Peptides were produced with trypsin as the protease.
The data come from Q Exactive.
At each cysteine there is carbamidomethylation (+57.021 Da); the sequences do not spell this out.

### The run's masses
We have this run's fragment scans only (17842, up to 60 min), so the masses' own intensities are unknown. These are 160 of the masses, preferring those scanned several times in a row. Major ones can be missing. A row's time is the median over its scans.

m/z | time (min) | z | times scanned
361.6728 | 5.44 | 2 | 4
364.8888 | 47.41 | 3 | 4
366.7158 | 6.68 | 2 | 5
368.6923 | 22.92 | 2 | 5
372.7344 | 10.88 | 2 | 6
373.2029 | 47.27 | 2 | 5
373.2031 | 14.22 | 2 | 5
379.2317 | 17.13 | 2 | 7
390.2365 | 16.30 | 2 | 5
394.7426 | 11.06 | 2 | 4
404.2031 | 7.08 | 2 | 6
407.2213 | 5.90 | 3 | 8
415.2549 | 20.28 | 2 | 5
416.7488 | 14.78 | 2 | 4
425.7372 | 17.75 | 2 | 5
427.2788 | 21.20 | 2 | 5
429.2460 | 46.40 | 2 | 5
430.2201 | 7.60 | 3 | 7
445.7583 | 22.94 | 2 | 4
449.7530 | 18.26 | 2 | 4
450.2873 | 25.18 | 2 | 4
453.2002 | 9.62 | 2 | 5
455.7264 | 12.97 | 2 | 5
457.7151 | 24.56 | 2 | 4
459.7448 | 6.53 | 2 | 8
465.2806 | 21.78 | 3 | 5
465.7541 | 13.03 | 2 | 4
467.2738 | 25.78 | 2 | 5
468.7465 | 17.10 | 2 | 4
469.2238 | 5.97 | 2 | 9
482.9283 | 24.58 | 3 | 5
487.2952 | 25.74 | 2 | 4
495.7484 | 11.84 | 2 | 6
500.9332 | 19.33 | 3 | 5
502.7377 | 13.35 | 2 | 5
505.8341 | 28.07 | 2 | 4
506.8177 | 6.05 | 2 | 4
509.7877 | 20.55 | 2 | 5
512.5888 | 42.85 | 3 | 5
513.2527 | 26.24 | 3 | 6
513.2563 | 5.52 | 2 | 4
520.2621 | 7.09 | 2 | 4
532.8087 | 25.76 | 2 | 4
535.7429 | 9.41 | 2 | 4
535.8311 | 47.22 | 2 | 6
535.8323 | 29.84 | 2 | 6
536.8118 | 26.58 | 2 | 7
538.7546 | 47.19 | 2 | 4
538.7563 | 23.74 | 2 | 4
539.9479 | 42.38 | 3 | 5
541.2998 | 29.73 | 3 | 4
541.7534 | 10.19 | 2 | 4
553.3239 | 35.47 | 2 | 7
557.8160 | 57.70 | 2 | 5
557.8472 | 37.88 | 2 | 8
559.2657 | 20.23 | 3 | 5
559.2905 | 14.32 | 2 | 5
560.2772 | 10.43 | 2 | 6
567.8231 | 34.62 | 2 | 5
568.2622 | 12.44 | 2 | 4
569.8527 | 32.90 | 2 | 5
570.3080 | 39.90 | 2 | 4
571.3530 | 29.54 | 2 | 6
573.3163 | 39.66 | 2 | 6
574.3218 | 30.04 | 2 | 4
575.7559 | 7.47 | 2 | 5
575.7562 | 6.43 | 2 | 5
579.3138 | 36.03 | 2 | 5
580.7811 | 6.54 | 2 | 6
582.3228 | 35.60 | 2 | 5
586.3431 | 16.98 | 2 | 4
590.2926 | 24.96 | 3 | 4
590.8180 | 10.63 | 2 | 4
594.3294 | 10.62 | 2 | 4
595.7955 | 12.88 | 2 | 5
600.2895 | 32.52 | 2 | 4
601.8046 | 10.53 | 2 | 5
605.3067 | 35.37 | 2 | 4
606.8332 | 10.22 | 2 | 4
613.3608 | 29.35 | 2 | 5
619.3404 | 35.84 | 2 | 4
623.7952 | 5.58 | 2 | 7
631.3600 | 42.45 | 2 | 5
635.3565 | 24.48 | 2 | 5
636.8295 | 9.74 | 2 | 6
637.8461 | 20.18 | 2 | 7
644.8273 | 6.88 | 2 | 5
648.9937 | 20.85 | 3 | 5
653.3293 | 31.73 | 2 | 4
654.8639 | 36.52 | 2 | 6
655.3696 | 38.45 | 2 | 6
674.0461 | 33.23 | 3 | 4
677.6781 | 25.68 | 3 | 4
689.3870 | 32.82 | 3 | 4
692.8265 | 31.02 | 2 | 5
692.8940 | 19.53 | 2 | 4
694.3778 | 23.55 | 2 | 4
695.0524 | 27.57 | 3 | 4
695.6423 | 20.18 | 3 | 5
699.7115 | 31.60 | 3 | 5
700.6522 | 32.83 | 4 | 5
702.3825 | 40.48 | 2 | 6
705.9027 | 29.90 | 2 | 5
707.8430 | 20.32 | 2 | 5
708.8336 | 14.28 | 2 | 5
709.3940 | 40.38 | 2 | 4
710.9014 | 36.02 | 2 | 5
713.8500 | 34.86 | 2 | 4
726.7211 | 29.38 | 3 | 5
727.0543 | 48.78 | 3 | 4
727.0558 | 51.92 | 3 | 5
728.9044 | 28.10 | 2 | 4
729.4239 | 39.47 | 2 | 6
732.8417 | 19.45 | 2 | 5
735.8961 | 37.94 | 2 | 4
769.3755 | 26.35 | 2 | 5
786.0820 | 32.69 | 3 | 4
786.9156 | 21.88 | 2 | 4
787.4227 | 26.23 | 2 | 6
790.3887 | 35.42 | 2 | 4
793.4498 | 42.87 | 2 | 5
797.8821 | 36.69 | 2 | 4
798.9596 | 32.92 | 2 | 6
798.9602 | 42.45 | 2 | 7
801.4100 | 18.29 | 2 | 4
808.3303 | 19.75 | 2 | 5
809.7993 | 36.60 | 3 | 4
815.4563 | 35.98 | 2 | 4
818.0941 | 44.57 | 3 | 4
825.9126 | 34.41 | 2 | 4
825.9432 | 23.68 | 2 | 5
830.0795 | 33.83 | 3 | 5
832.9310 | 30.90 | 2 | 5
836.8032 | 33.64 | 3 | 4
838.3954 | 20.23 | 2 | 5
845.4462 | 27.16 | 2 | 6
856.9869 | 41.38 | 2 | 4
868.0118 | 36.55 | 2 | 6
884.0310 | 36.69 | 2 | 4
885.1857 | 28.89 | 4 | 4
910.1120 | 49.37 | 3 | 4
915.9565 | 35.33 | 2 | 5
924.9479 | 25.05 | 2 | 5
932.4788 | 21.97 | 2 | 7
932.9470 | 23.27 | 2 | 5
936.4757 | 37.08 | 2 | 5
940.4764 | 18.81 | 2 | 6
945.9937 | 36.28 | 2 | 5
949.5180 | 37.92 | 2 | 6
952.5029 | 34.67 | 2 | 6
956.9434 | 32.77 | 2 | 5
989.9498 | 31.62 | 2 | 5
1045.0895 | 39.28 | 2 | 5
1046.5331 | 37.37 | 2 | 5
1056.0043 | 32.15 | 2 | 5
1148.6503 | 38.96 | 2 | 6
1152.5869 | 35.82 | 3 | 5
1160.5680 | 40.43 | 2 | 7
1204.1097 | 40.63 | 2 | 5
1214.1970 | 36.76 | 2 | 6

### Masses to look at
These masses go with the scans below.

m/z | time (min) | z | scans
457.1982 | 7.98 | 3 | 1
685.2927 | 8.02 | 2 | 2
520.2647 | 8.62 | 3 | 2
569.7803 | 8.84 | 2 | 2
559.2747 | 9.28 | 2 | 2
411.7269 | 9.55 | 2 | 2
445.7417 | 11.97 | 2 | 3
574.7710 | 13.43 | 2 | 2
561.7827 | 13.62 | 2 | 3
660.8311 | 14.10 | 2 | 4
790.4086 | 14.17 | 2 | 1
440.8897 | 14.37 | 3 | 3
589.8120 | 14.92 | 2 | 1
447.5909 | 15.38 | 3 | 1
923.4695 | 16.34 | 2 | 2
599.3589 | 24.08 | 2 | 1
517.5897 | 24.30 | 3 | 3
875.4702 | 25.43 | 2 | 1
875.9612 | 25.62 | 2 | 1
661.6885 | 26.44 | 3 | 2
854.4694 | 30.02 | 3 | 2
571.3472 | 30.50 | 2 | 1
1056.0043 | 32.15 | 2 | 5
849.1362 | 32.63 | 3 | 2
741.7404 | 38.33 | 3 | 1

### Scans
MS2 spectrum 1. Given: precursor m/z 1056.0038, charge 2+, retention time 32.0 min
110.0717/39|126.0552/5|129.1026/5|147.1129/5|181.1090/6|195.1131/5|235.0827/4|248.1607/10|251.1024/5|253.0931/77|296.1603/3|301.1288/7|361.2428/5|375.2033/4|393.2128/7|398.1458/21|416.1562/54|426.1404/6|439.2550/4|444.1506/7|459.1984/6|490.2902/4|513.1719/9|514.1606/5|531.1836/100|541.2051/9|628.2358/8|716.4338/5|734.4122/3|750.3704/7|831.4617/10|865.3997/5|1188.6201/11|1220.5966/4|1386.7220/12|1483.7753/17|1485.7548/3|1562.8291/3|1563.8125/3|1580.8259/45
Ions assigned: none
Match: unknown

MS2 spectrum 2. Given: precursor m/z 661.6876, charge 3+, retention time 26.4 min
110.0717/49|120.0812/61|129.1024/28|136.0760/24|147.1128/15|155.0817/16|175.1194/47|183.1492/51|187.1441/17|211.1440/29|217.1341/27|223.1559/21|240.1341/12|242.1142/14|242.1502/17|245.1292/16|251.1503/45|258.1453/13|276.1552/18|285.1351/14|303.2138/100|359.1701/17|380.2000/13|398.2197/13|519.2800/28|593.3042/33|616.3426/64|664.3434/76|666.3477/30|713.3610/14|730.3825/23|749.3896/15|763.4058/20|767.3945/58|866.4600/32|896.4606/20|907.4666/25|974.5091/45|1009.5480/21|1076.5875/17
Ions assigned: 175.12 = y1; 303.21 = y2; 519.28 = y4; 616.34 = y5; 730.38 = y6; 974.51 = y8; 896.46 = b8; 1009.55 = b9; 713.36 = y6-NH3; 359.17 = int(PFN); 398.22 = int(HFL); 110.07 = imm. H; 120.08 = imm. F
Match: AGVREVHFLPFNPTDKR, probable

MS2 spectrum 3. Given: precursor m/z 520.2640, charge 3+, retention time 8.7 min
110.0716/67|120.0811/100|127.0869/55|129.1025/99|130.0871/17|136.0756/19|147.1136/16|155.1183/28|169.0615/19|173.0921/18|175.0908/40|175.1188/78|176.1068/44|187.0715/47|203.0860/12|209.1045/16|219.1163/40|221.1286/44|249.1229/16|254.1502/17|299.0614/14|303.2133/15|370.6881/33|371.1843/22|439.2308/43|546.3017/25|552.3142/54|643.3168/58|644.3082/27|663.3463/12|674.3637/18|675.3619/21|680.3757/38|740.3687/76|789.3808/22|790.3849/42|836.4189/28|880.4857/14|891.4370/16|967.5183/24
Ions assigned: 175.12 = y1; 439.23 = y3; 552.31 = y4; 680.38 = y5; 880.49 = y7; 967.52 = y8; 663.35 = y5-NH3; 254.15 = b3-CH4SO; 219.12 = a2; 110.07 = imm. H; 136.08 = imm. Y
Match: M[+15.9949]VAHHSSLQIYTR, confident

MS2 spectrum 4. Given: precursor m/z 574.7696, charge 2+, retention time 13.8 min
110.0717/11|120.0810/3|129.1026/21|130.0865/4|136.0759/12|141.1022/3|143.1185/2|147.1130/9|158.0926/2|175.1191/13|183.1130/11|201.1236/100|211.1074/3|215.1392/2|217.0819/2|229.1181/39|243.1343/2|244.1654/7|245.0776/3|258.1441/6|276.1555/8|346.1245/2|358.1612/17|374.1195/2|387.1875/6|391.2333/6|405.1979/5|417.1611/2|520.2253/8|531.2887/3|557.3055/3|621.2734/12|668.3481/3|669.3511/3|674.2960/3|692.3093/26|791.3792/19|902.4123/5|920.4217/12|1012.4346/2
Ions assigned: 147.11 = y1; 276.16 = y2; 405.20 = y3; 520.23 = y4; 621.27 = y5; 692.31 = y6; 791.38 = y7; 920.42 = y8; 229.12 = b2; 358.16 = b3; 129.10 = y1-H2O; 130.09 = y1-NH3; 258.14 = y2-H2O; 387.19 = y3-H2O; 674.30 = y6-H2O; 902.41 = y8-H2O; 211.11 = b2-H2O; 201.12 = a2; 215.14 = int(LE-CO); 217.08 = int(TD); 243.13 = int(LE); 245.08 = int(DE); 346.12 = int(TDE); 374.12 = int(DEE); 417.16 = int(ATDE)
Match: DLEVATDEEK, confident

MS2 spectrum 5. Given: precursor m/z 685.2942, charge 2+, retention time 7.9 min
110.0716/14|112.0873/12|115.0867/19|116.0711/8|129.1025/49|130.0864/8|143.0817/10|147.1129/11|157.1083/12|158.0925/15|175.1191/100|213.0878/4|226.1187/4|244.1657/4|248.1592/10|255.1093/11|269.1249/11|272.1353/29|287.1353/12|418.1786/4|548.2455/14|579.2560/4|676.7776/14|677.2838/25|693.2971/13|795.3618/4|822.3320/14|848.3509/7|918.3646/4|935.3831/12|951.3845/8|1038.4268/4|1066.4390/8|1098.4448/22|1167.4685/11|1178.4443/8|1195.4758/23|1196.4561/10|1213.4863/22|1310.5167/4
Ions assigned: 175.12 = y1; 579.26 = y5; 693.30 = y6; 822.33 = y7; 951.38 = y8; 1098.44 = y9; 1213.49 = y10; 272.14 = b2; 548.25 = b4; 677.28 = b5; 848.35 = b7; 935.38 = b8; 1195.48 = b10; 157.11 = y1-H2O; 158.09 = y1-NH3; 287.14 = y2-NH3; 418.18 = y3-NH3; 1196.46 = y10-NH3; 255.11 = b2-NH3; 918.36 = b8-NH3; 1178.44 = b10-NH3; 1167.47 = a10; 676.78 = parent-NH3++; 112.09 = imm. R-NH3
Match: RDFEENGSMER, confident

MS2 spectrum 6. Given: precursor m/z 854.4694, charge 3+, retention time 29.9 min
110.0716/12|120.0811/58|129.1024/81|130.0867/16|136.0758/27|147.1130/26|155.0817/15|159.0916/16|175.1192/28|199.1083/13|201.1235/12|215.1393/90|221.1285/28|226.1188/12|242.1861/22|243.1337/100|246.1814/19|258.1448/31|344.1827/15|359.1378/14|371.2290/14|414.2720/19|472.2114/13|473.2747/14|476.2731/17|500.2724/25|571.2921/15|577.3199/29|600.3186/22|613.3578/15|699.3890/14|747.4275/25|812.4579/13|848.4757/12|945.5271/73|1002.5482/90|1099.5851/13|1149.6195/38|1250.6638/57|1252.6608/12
Ions assigned: 147.11 = y1; 246.18 = y2; 476.27 = y4; 577.32 = y5; 747.43 = y7; 848.48 = y8; 945.53 = y9; 1002.55 = y10; 1149.62 = y11; 1250.66 = y12; 243.13 = b2; 344.18 = b3; 500.27 = b5; 613.36 = b6; 371.23 = b7++; 1099.59 = b10; 129.10 = y1-H2O; 130.09 = y1-NH3; 215.14 = a2; 155.08 = int(GP); 199.11 = int(PT); 201.12 = int(VT); 242.19 = int(LK); 258.14 = int(TGV); 359.14 = int(PNM[+15.9949]); 571.29 = int(PNM[+15.9949]LV); 120.08 = imm. F
Match: IETGVLKPNM[+15.9949]LVTFGPTGLTTEVK, confident

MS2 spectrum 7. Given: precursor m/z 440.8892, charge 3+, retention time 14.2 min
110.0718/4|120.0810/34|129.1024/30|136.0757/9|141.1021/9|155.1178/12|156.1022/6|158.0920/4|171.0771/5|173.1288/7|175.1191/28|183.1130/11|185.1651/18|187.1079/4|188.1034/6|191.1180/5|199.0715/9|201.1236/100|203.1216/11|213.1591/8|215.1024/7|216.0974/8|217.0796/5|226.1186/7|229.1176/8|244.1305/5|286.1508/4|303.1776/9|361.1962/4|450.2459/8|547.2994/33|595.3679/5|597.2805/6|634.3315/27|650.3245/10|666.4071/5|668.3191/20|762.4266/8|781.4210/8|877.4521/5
Ions assigned: 175.12 = y1; 303.18 = y2; 450.25 = y3; 547.30 = y4; 634.33 = y5; 762.43 = y6; 229.12 = b2; 158.09 = y1-NH3; 286.15 = y2-NH3; 201.12 = a2; 120.08 = imm. F
Match: DLNSEKSPFQR, confident

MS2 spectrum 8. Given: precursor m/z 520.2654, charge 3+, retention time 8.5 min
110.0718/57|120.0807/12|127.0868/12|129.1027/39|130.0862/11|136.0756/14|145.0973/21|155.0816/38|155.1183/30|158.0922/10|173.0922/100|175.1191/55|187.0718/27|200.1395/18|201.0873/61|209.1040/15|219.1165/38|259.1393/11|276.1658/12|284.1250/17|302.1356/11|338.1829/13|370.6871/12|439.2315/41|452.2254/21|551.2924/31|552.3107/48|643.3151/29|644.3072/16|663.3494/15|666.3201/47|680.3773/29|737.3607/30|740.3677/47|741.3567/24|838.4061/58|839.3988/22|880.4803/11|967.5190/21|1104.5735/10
Same precursor as scan 3 and at about the same time. Shared peaks include that scan's y1, y3, y4, y5, y7 and y8.
Ions assigned: 175.12 = y1; 276.17 = y2; 439.23 = y3; 552.31 = y4; 680.38 = y5; 880.48 = y7; 967.52 = y8; 1104.57 = y9; 158.09 = y1-NH3; 259.14 = y2-NH3; 663.35 = y5-NH3; 219.12 = a2; 110.07 = imm. H; 136.08 = imm. Y
Match: M[+15.9949]VAHHSSLQIYTR, confident

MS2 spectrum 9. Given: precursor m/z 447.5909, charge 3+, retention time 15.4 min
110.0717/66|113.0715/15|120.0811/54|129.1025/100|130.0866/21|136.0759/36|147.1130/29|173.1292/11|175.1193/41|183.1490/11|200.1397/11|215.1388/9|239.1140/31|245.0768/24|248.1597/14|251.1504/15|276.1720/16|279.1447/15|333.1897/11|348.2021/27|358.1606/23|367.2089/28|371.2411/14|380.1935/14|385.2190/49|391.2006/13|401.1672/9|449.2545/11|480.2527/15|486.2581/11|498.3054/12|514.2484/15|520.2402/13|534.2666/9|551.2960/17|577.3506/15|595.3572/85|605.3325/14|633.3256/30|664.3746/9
Ions assigned: 147.11 = y1; 248.16 = y2; 385.22 = y3; 498.31 = y4; 595.36 = y5; 276.17 = b2; 391.20 = b3; 520.24 = b4; 633.33 = b5; 129.10 = y1-H2O; 130.09 = y1-NH3; 367.21 = y3-H2O; 577.35 = y5-H2O; 605.33 = a5; 239.11 = int(HT); 245.08 = int(DE); 251.15 = int(IH); 348.20 = int(PIH); 358.16 = int(DEI); 449.25 = int(PIHT); 486.26 = int(KDEI); 110.07 = imm. H; 120.08 = imm. F
Match: FKDEIIPIHTK, confident

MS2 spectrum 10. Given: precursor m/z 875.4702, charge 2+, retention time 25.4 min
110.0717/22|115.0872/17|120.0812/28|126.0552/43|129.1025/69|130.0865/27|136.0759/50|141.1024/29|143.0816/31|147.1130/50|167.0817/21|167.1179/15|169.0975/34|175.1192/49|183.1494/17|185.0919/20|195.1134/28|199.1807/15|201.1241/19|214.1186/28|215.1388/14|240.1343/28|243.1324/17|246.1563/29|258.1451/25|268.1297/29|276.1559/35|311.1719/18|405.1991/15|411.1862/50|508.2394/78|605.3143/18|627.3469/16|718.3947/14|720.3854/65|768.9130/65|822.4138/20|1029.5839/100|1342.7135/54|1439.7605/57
Ions assigned: 147.11 = y1; 276.16 = y2; 405.20 = y3; 605.31 = y5; 718.39 = y6; 1029.58 = y9; 1342.71 = y12; 1439.76 = y13; 720.39 = y13++; 768.91 = y14++; 143.08 = b2; 214.12 = b3; 311.17 = b4; 129.10 = y1-H2O; 130.09 = y1-NH3; 258.15 = y2-H2O; 115.09 = a2; 141.10 = int(AP-CO); 167.12 = int(PP-CO); 169.10 = int(AP); 195.11 = int(PP); 201.12 = int(TV); 215.14 = int(LT); 240.13 = int(AAP); 411.19 = int(PPTD); 508.24 = int(PPPTD)
Match: AAAPPPTDPLTLTVEEK, confident

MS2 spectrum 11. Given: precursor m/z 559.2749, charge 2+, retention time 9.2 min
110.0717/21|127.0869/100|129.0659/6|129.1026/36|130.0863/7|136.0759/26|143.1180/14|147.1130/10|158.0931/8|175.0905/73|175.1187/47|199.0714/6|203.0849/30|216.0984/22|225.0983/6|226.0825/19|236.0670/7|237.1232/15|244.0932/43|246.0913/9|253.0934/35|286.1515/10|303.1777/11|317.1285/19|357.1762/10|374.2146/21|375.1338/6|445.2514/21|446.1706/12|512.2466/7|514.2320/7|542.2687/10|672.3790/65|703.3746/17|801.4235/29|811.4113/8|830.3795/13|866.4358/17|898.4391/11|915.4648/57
Ions assigned: 175.12 = y1; 303.18 = y2; 374.21 = y3; 445.25 = y4; 672.38 = y6; 801.42 = y7; 915.46 = y8; 203.08 = b2; 317.13 = b3; 446.17 = b4; 158.09 = y1-NH3; 286.15 = y2-NH3; 542.27 = y5-NH3; 898.44 = y8-NH3; 175.09 = a2; 216.10 = int(NE-CO); 226.08 = int(NE-H2O); 244.09 = int(NE); 246.09 = int(MN); 357.18 = int(NEI); 375.13 = int(MNE)
Match: AMNEINAAQR, confident

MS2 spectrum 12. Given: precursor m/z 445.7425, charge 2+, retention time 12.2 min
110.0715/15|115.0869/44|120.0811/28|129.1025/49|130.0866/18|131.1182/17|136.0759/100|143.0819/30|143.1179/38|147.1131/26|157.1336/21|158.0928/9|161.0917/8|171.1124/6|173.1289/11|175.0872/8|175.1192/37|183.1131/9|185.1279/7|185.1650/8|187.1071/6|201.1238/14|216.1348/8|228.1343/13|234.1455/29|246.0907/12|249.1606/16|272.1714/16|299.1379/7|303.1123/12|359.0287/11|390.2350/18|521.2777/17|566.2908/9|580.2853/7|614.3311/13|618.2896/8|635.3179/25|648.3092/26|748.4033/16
Ions assigned: 147.11 = y1; 234.15 = y2; 390.24 = y4; 521.28 = y5; 635.32 = y6; 748.40 = y7; 143.08 = b2; 129.10 = y1-H2O; 130.09 = y1-NH3; 216.13 = y2-H2O; 187.11 = y4-NH3++; 618.29 = y6-NH3; 115.09 = a2; 303.11 = int(NMG)
Match: AALNMGVSK, confident

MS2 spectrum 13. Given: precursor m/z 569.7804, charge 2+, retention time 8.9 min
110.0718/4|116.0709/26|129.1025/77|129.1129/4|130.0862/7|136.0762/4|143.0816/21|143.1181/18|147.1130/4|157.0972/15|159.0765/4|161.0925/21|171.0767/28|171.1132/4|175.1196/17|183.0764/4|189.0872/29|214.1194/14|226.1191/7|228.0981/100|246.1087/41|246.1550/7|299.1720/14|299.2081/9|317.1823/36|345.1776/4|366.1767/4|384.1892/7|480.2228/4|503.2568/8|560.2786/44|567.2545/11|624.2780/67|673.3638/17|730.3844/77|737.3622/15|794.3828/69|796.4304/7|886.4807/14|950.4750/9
Ions assigned: 175.12 = y1; 246.16 = y2; 480.22 = y4; 567.25 = y5; 624.28 = y6; 737.36 = y7; 794.38 = y8; 950.48 = y10; 189.09 = b2; 246.11 = b3; 345.18 = b4; 503.26 = y5-CH4SO; 560.28 = y6-CH4SO; 673.36 = y7-CH4SO; 730.38 = y8-CH4SO; 886.48 = y10-CH4SO; 171.08 = b2-H2O; 228.10 = b3-H2O; 384.19 = b5-H2O; 161.09 = a2; 317.18 = a4; 129.10 = int(GV-CO); 143.12 = int(GL-CO); 157.10 = int(GV); 159.08 = int(TG); 171.11 = int(GL); 214.12 = int(GVG); 129.11 = imm. R
Match: STGVGLGSSM[+15.9949]AR, confident

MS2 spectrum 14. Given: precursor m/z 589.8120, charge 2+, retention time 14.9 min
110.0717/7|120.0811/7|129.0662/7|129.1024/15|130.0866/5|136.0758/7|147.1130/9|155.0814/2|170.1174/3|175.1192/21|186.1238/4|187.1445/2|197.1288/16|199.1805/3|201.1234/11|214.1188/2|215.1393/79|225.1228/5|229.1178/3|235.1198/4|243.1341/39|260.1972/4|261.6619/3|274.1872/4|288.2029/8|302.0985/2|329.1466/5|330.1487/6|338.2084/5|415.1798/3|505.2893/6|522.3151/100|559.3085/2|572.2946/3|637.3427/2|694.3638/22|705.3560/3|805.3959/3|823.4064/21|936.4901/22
Ions assigned: 175.12 = y1; 288.20 = y2; 522.32 = y4; 637.34 = y5; 694.36 = y6; 823.41 = y7; 936.49 = y8; 243.13 = b2; 505.29 = y4-NH3; 805.40 = y7-H2O; 225.12 = b2-H2O; 338.21 = b3-H2O; 215.14 = a2; 235.12 = int(PH); 302.10 = int(EGD); 415.18 = int(LEGD); 110.07 = imm. H
Match: EILEGDPHLR, confident

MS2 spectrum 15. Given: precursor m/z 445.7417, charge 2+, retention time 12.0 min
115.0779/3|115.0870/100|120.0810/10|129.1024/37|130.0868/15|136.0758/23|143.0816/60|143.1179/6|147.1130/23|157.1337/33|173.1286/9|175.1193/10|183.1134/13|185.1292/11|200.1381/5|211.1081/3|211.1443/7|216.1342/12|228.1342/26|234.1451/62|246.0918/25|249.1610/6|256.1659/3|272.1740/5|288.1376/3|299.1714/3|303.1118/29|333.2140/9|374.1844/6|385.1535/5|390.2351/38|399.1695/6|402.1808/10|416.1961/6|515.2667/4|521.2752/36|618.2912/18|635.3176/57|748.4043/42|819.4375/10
The same precursor as scan 12 and at about the same time. Recurring here: that scan's b2, y1, y2, y4, y5, y6 and y7.
Ions assigned: 147.11 = y1; 234.15 = y2; 333.21 = y3; 390.24 = y4; 521.28 = y5; 635.32 = y6; 748.40 = y7; 819.44 = y8; 143.08 = b2; 256.17 = b3; 129.10 = y1-H2O; 130.09 = y1-NH3; 216.13 = y2-H2O; 618.29 = y6-NH3; 115.09 = a2; 157.13 = int(AL-CO); 185.13 = int(AL); 200.14 = int(LN-CO); 228.13 = int(LN); 246.09 = int(NM); 288.14 = int(MGV); 299.17 = int(ALN); 303.11 = int(NMG); 402.18 = int(NMGV); 416.20 = int(LNMG)
Match: AALNMGVSK, confident

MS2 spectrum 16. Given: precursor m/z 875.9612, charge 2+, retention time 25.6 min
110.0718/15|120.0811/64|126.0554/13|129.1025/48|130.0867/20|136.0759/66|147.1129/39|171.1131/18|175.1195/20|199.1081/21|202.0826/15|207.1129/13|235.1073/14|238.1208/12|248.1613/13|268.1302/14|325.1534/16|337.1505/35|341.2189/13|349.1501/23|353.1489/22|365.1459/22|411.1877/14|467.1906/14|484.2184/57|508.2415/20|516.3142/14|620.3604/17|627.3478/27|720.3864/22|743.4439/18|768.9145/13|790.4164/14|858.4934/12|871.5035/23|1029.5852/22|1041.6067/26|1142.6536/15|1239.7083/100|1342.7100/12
Ions assigned: 147.11 = y1; 1029.59 = y9; 1342.71 = y12; 720.39 = y13++; 768.91 = y14++; 129.10 = y1-H2O; 130.09 = y1-NH3
Match: AAAPPPTDPLTLTVEEK at M+1, likely

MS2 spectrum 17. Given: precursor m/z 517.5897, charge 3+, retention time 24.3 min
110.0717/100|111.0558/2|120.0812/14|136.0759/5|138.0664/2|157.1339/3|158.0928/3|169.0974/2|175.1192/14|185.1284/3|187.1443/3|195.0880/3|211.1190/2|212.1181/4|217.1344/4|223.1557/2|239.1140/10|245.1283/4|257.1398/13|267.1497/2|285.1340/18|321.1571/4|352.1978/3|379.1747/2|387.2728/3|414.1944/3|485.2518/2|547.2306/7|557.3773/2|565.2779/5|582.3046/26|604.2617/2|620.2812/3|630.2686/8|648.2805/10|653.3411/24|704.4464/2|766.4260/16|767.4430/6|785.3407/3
Ions assigned: 175.12 = y1; 485.25 = y3; 582.30 = y4; 653.34 = y5; 766.43 = y6; 285.13 = b2; 547.23 = b4; 648.28 = b5; 785.34 = b6; 158.09 = y1-NH3; 321.16 = y2-NH3; 565.28 = y4-NH3; 414.19 = b3-H2O; 630.27 = b5-H2O; 257.14 = a2; 620.28 = a5; 157.13 = int(LA-CO); 169.10 = int(AP); 185.13 = int(LA); 211.12 = int(TH-CO); 217.13 = int(PF-CO); 239.11 = int(TH); 245.13 = int(PF); 352.20 = int(THL); 110.07 = imm. H; 120.08 = imm. F; 136.08 = imm. Y
Match: HFFDTHLAPFYR, confident

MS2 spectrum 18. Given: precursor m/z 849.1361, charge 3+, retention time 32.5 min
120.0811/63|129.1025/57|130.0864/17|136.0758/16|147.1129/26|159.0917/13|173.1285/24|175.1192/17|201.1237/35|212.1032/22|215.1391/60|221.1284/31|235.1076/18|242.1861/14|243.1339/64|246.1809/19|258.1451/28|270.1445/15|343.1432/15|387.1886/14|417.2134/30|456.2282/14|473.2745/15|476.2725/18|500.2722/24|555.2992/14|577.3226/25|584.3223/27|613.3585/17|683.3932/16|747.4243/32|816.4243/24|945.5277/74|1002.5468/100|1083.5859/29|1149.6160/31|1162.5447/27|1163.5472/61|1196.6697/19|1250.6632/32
Relative to scan 6, the neutral mass is about 16.00 Da lighter. Shared peaks include that scan's y2, y4, y5, y7, y9, y10, y11 and y12. Moved by the same mass: that scan's b10 to 1083.59.
Ions assigned: 147.11 = y1; 246.18 = y2; 476.27 = y4; 577.32 = y5; 747.42 = y7; 945.53 = y9; 1002.55 = y10; 1149.62 = y11; 1250.66 = y12; 243.13 = b2; 500.27 = b5; 613.36 = b6; 1083.59 = b10; 1196.67 = b11; 129.10 = y1-H2O; 130.09 = y1-NH3; 215.14 = a2; 173.13 = int(VT-CO); 201.12 = int(VT); 212.10 = int(PN); 242.19 = int(LK); 258.15 = int(TGV); 343.14 = int(PNM); 387.19 = int(ETGV); 456.23 = int(PNML); 555.30 = int(PNMLV); 120.08 = imm. F
Match: IETGVLKPNMLVTFGPTGLTTEVK, confident

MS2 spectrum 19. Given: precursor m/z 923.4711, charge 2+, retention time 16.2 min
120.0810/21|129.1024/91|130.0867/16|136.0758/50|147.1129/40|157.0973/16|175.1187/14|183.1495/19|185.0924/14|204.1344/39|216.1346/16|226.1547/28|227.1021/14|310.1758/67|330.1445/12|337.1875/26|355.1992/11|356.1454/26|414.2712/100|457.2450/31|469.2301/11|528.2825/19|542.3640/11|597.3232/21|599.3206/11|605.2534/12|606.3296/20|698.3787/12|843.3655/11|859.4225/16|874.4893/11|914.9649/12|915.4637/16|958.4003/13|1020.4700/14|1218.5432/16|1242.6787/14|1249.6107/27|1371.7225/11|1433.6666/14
Ions assigned: 147.11 = y1; 310.18 = y2; 457.25 = y3; 528.28 = y4; 599.32 = y5; 1020.47 = y8; 1249.61 = y10; 859.42 = y14++; 226.15 = b2; 355.20 = b3; 597.32 = b5; 698.38 = b6; 129.10 = y1-H2O; 130.09 = y1-NH3; 337.19 = b3-H2O; 914.96 = parent-NH3++; 227.10 = int(PE); 356.15 = int(PEE); 469.23 = int(PEEI); 120.08 = imm. F; 136.08 = imm. Y; 915.46 = parent-NH3++ M+1
Match: KPEEITKEEYAAFYK, confident

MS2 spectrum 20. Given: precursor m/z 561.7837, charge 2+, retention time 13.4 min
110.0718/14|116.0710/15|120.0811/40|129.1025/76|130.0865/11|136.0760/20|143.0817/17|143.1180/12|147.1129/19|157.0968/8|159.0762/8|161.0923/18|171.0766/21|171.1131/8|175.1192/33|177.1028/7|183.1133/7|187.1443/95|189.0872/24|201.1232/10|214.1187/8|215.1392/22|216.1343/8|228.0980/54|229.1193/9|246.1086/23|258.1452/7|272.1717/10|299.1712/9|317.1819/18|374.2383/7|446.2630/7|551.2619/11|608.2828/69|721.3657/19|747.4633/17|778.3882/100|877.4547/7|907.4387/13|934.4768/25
Against scan 13, the neutral mass is about 15.99 Da lighter. The peaks in common include that scan's b2, b3 and y1. Moved by the same mass: that scan's y5 to 551.26, y6 to 608.28, y7 to 721.37, y8 to 778.39, y10 to 934.48.
Ions assigned: 175.12 = y1; 551.26 = y5; 608.28 = y6; 721.37 = y7; 778.39 = y8; 877.45 = y9; 934.48 = y10; 189.09 = b2; 246.11 = b3; 171.08 = b2-H2O; 228.10 = b3-H2O; 161.09 = a2; 129.10 = int(GV-CO); 143.12 = int(GL-CO); 157.10 = int(GV); 159.08 = int(TG); 171.11 = int(GL); 214.12 = int(GVG); 258.15 = int(TGV)
Match: STGVGLGSSMAR, confident

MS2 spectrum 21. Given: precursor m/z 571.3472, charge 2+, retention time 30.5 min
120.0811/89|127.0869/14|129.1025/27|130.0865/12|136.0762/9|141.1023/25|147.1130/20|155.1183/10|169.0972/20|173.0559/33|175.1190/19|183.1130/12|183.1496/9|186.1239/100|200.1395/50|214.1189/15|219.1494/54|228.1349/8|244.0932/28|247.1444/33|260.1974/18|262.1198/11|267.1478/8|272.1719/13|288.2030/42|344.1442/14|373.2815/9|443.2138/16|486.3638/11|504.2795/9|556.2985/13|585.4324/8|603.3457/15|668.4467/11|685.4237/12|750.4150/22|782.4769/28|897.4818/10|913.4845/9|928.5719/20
Ions assigned: 147.11 = y1; 260.20 = y2; 373.28 = y3; 486.36 = y4; 585.43 = y5; 928.57 = y8; 214.12 = b2; 129.10 = y1-H2O; 130.09 = y1-NH3; 186.12 = a2; 344.14 = int(VDE); 443.21 = int(VDEV)
Match: NVDEVVLLLK, probable

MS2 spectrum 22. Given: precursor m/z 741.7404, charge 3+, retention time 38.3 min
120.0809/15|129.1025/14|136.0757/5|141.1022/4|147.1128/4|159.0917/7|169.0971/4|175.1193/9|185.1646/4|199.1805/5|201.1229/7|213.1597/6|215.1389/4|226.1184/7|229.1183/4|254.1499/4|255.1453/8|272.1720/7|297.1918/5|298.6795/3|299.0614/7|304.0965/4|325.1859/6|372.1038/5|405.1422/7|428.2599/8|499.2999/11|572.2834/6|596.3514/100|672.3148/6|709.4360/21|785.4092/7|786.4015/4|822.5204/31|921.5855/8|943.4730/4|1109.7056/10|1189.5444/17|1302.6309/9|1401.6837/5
Ions assigned: none
Match: not identified

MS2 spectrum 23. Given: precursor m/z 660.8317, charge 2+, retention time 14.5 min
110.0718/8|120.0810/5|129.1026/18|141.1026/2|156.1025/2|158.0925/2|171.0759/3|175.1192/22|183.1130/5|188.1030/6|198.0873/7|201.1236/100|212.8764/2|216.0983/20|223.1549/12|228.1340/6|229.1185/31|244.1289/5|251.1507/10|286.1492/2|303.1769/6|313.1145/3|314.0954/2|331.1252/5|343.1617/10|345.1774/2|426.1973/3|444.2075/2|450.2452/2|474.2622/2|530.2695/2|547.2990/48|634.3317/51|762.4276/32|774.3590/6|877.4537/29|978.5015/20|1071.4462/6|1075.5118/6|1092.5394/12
Same neutral mass as scan 7, at another charge and at about the same time. Shared peaks include that scan's b2, y1, y2, y3, y4, y5 and y6.
Ions assigned: 175.12 = y1; 303.18 = y2; 450.25 = y3; 547.30 = y4; 634.33 = y5; 762.43 = y6; 978.50 = y8; 1092.54 = y9; 229.12 = b2; 343.16 = b3; 774.36 = b7; 158.09 = y1-NH3; 286.15 = y2-NH3; 530.27 = y4-NH3; 1075.51 = y9-NH3; 201.12 = a2; 228.13 = int(LN); 313.11 = int(NSE-H2O); 331.13 = int(NSE); 345.18 = int(SEK); 444.21 = int(LNSE); 120.08 = imm. F
Match: DLNSEKSPFQR, confident

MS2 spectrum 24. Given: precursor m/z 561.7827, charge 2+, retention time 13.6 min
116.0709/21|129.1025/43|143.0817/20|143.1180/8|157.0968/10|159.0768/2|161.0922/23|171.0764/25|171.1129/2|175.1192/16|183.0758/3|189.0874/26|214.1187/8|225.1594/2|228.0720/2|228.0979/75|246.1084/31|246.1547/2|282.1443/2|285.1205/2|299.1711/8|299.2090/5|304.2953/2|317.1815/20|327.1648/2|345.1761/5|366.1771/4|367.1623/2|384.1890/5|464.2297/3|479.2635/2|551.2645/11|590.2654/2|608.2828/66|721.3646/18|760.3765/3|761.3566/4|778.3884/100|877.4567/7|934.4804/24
The same precursor as scan 20 and at about the same time. The peaks in common include that scan's b3, y1, y5, y6, y7, y8, y9 and y10.
Ions assigned: 175.12 = y1; 246.15 = y2; 464.23 = y4; 551.26 = y5; 608.28 = y6; 721.36 = y7; 778.39 = y8; 877.46 = y9; 934.48 = y10; 189.09 = b2; 246.11 = b3; 345.18 = b4; 760.38 = y8-H2O; 761.36 = y8-NH3; 171.08 = b2-H2O; 228.10 = b3-H2O; 327.16 = b4-H2O; 384.19 = b5-H2O; 161.09 = a2; 317.18 = a4; 129.10 = int(GV-CO); 143.12 = int(GL-CO); 157.10 = int(GV); 159.08 = int(TG); 171.11 = int(GL); 214.12 = int(GVG)
Match: STGVGLGSSMAR, confident

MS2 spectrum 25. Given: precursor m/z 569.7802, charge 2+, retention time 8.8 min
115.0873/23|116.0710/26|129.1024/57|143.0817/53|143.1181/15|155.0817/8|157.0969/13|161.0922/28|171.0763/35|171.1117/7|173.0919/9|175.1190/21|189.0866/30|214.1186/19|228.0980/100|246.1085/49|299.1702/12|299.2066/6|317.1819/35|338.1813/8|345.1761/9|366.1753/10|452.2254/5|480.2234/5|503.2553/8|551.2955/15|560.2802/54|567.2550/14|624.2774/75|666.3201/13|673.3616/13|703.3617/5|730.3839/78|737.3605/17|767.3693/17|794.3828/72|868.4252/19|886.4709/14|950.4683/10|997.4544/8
Same precursor as scan 13 and at about the same time. Recurring here: scan 13's b4, y1, y4, y5, y6, y7, y8 and y10.
Ions assigned: 175.12 = y1; 480.22 = y4; 567.26 = y5; 624.28 = y6; 737.36 = y7; 794.38 = y8; 950.47 = y10; 189.09 = b2; 246.11 = b3; 345.18 = b4; 503.26 = y5-CH4SO; 560.28 = y6-CH4SO; 673.36 = y7-CH4SO; 730.38 = y8-CH4SO; 886.47 = y10-CH4SO; 171.08 = b2-H2O; 228.10 = b3-H2O; 161.09 = a2; 317.18 = a4; 129.10 = int(GV-CO); 143.12 = int(GL-CO); 157.10 = int(GV); 171.11 = int(GL); 214.12 = int(GVG)
Match: STGVGLGSSM[+15.9949]AR, confident

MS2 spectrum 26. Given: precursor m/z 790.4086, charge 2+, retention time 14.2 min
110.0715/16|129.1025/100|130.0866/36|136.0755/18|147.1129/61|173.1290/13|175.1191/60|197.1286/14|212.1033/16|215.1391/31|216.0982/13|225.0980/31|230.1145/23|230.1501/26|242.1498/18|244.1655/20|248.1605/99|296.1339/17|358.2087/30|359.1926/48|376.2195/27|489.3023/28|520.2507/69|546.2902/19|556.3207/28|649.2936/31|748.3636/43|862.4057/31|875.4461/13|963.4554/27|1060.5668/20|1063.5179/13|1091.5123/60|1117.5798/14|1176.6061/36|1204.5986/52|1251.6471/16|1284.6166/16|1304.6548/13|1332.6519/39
Ions assigned: 147.11 = y1; 248.16 = y2; 376.22 = y3; 489.30 = y4; 1060.57 = y9; 520.25 = b4; 649.29 = b5; 748.36 = b6; 862.41 = b7; 963.46 = b8; 1091.51 = b9; 1204.60 = b10; 1332.65 = b11; 129.10 = y1-H2O; 130.09 = y1-NH3; 230.15 = y2-H2O; 358.21 = y3-H2O; 359.19 = y3-NH3; 1304.65 = y11-H2O; 1063.52 = a9; 1176.61 = a10; 212.10 = int(TQ-H2O); 216.10 = int(NT); 230.11 = int(TQ); 242.15 = int(QL)
Match: RTFDEVNTQLQTK, confident

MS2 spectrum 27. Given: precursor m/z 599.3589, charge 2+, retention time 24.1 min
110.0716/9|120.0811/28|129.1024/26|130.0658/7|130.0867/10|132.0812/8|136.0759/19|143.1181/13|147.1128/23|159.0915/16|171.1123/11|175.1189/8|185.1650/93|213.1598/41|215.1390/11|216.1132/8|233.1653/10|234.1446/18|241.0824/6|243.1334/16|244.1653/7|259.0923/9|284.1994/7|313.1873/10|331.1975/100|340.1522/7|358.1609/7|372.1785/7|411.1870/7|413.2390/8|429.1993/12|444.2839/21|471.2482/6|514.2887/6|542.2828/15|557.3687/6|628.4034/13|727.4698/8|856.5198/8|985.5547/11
Ions assigned: 147.11 = y1; 234.14 = y2; 331.20 = y3; 444.28 = y4; 557.37 = y5; 628.40 = y6; 727.47 = y7; 856.52 = y8; 985.55 = y9; 213.16 = b2; 471.25 = b4; 129.10 = y1-H2O; 130.09 = y1-NH3; 313.19 = y3-H2O; 185.17 = a2; 143.12 = int(VA-CO); 171.11 = int(VA); 215.14 = int(LE-CO); 241.08 = int(EE-H2O); 243.13 = int(LE); 259.09 = int(EE); 284.20 = int(VAI); 340.15 = int(EEV-H2O); 358.16 = int(EEV); 372.18 = int(LEE); 413.24 = int(EVAI); 429.20 = int(EEVA)
Match: VLEEVAIIPSK, confident

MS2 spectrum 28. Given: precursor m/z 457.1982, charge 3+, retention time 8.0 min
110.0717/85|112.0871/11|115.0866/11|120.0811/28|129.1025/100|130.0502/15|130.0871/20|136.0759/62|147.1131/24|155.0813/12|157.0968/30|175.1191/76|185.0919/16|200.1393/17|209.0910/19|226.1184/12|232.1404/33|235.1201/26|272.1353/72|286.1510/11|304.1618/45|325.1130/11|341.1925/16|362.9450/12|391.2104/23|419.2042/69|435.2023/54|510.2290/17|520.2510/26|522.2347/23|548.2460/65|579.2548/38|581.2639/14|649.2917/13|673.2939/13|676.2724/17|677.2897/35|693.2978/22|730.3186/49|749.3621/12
The same neutral mass as scan 5, at another charge and at about the same time. The peaks in common include that scan's b2, b4, b5, y1, y5 and y6.
Ions assigned: 175.12 = y1; 304.16 = y2; 435.20 = y3; 522.23 = y4; 579.25 = y5; 693.30 = y6; 272.14 = b2; 419.20 = b3; 548.25 = b4; 677.29 = b5; 286.15 = y2-H2O; 676.27 = y6-NH3; 391.21 = a3; 520.25 = a4; 649.29 = a5; 112.09 = imm. R-NH3; 120.08 = imm. F
Match: RDFEENGSMER, confident

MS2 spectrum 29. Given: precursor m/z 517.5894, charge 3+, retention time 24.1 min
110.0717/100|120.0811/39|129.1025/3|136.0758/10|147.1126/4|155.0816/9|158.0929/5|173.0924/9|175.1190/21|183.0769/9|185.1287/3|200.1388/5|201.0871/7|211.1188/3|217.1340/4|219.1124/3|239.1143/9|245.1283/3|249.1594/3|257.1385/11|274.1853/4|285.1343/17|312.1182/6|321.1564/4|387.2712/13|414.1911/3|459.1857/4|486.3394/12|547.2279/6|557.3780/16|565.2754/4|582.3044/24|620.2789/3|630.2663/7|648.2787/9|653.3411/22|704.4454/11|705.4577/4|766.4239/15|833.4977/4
Same precursor as scan 17 and at about the same time. Shared peaks include scan 17's b2, b4, b5, y1, y4, y5 and y6.
Ions assigned: 175.12 = y1; 582.30 = y4; 653.34 = y5; 766.42 = y6; 285.13 = b2; 547.23 = b4; 648.28 = b5; 158.09 = y1-NH3; 321.16 = y2-NH3; 565.28 = y4-NH3; 414.19 = b3-H2O; 630.27 = b5-H2O; 257.14 = a2; 620.28 = a5; 185.13 = int(LA); 211.12 = int(TH-CO); 217.13 = int(PF-CO); 239.11 = int(TH); 245.13 = int(PF); 110.07 = imm. H; 120.08 = imm. F; 136.08 = imm. Y
Match: HFFDTHLAPFYR, confident

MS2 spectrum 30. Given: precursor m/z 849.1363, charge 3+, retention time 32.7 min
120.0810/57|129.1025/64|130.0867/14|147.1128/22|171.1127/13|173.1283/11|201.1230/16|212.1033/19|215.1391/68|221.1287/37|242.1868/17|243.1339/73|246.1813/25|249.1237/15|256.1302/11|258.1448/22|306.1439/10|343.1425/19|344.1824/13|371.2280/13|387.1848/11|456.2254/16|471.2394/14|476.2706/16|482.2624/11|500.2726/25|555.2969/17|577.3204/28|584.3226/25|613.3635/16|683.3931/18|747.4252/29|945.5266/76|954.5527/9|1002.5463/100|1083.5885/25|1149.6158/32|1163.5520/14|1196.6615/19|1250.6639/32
The same precursor as scan 18 and at about the same time. Recurring here: scan 18's y2, y4, y5, y7, y9, y10, y11 and y12.
Ions assigned: 147.11 = y1; 246.18 = y2; 476.27 = y4; 577.32 = y5; 747.43 = y7; 945.53 = y9; 1002.55 = y10; 1149.62 = y11; 1250.66 = y12; 243.13 = b2; 344.18 = b3; 500.27 = b5; 371.23 = b7++; 1083.59 = b10; 1196.66 = b11; 129.10 = y1-H2O; 130.09 = y1-NH3; 482.26 = b5-H2O; 215.14 = a2; 171.11 = int(GL); 173.13 = int(VT-CO); 201.12 = int(VT); 212.10 = int(PN); 221.13 = int(TF-CO); 242.19 = int(LK); 249.12 = int(TF); 256.13 = int(GPT); 258.14 = int(TGV); 306.14 = int(TFG); 343.14 = int(PNM); 387.18 = int(ETGV); 456.23 = int(PNML); 471.24 = int(KPNM); 555.30 = int(PNMLV); 120.08 = imm. F
Match: IETGVLKPNMLVTFGPTGLTTEVK, confident

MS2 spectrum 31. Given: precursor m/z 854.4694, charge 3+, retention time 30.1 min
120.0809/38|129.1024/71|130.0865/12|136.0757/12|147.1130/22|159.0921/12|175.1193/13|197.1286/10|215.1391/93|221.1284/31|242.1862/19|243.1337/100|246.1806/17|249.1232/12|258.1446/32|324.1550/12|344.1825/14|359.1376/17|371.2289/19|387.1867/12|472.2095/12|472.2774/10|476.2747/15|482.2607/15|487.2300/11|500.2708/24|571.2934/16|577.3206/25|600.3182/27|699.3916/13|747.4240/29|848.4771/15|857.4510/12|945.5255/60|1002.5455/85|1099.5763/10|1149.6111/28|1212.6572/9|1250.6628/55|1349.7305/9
The same precursor as scan 6 and at about the same time. Shared peaks include that scan's y4, y5, y7, y8, y9, y10, y11 and y12.
Ions assigned: 147.11 = y1; 246.18 = y2; 476.27 = y4; 577.32 = y5; 747.42 = y7; 848.48 = y8; 945.53 = y9; 1002.55 = y10; 1149.61 = y11; 1250.66 = y12; 1349.73 = y13; 243.13 = b2; 344.18 = b3; 500.27 = b5; 371.23 = b7++; 1099.58 = b10; 1212.66 = b11; 129.10 = y1-H2O; 130.09 = y1-NH3; 482.26 = b5-H2O; 215.14 = a2; 472.28 = a5; 221.13 = int(TF-CO); 242.19 = int(LK); 249.12 = int(TF); 258.14 = int(TGV); 359.14 = int(PNM[+15.9949]); 387.19 = int(ETGV); 487.23 = int(KPNM[+15.9949]); 571.29 = int(PNM[+15.9949]LV); 120.08 = imm. F
Match: IETGVLKPNM[+15.9949]LVTFGPTGLTTEVK, confident

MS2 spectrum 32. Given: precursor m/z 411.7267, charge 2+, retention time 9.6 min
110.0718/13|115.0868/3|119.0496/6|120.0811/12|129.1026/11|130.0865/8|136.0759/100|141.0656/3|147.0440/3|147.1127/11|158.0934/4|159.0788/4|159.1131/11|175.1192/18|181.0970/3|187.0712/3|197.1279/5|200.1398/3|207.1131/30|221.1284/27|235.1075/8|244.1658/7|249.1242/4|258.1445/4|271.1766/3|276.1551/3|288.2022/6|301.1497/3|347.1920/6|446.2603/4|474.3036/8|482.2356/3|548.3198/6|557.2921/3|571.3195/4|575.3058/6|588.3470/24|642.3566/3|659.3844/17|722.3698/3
Ions assigned: none
Match: none found

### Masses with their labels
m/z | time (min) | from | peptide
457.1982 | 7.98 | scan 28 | RDFEENGSMER
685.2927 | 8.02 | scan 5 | RDFEENGSMER
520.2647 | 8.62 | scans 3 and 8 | M[+15.9949]VAHHSSLQIYTR
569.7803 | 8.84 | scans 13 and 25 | STGVGLGSSM[+15.9949]AR
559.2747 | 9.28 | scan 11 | AMNEINAAQR
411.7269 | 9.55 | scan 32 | no label
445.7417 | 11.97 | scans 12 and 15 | AALNMGVSK
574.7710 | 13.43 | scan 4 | DLEVATDEEK
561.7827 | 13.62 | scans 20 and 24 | STGVGLGSSMAR
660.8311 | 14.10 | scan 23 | DLNSEKSPFQR
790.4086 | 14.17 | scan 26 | RTFDEVNTQLQTK
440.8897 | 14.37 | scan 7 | DLNSEKSPFQR
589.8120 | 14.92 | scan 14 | EILEGDPHLR
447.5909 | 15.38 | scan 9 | FKDEIIPIHTK
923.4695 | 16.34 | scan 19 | KPEEITKEEYAAFYK
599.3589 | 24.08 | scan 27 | VLEEVAIIPSK
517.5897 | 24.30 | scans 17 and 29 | HFFDTHLAPFYR
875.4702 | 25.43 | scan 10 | AAAPPPTDPLTLTVEEK
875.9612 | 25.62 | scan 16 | AAAPPPTDPLTLTVEEK at M+1 (uncertain)
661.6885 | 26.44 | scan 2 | AGVREVHFLPFNPTDKR
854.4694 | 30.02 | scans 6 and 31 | IETGVLKPNM[+15.9949]LVTFGPTGLTTEVK
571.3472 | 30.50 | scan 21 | NVDEVVLLLK
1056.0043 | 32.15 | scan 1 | no label
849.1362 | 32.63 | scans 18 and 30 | IETGVLKPNMLVTFGPTGLTTEVK
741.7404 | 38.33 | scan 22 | no label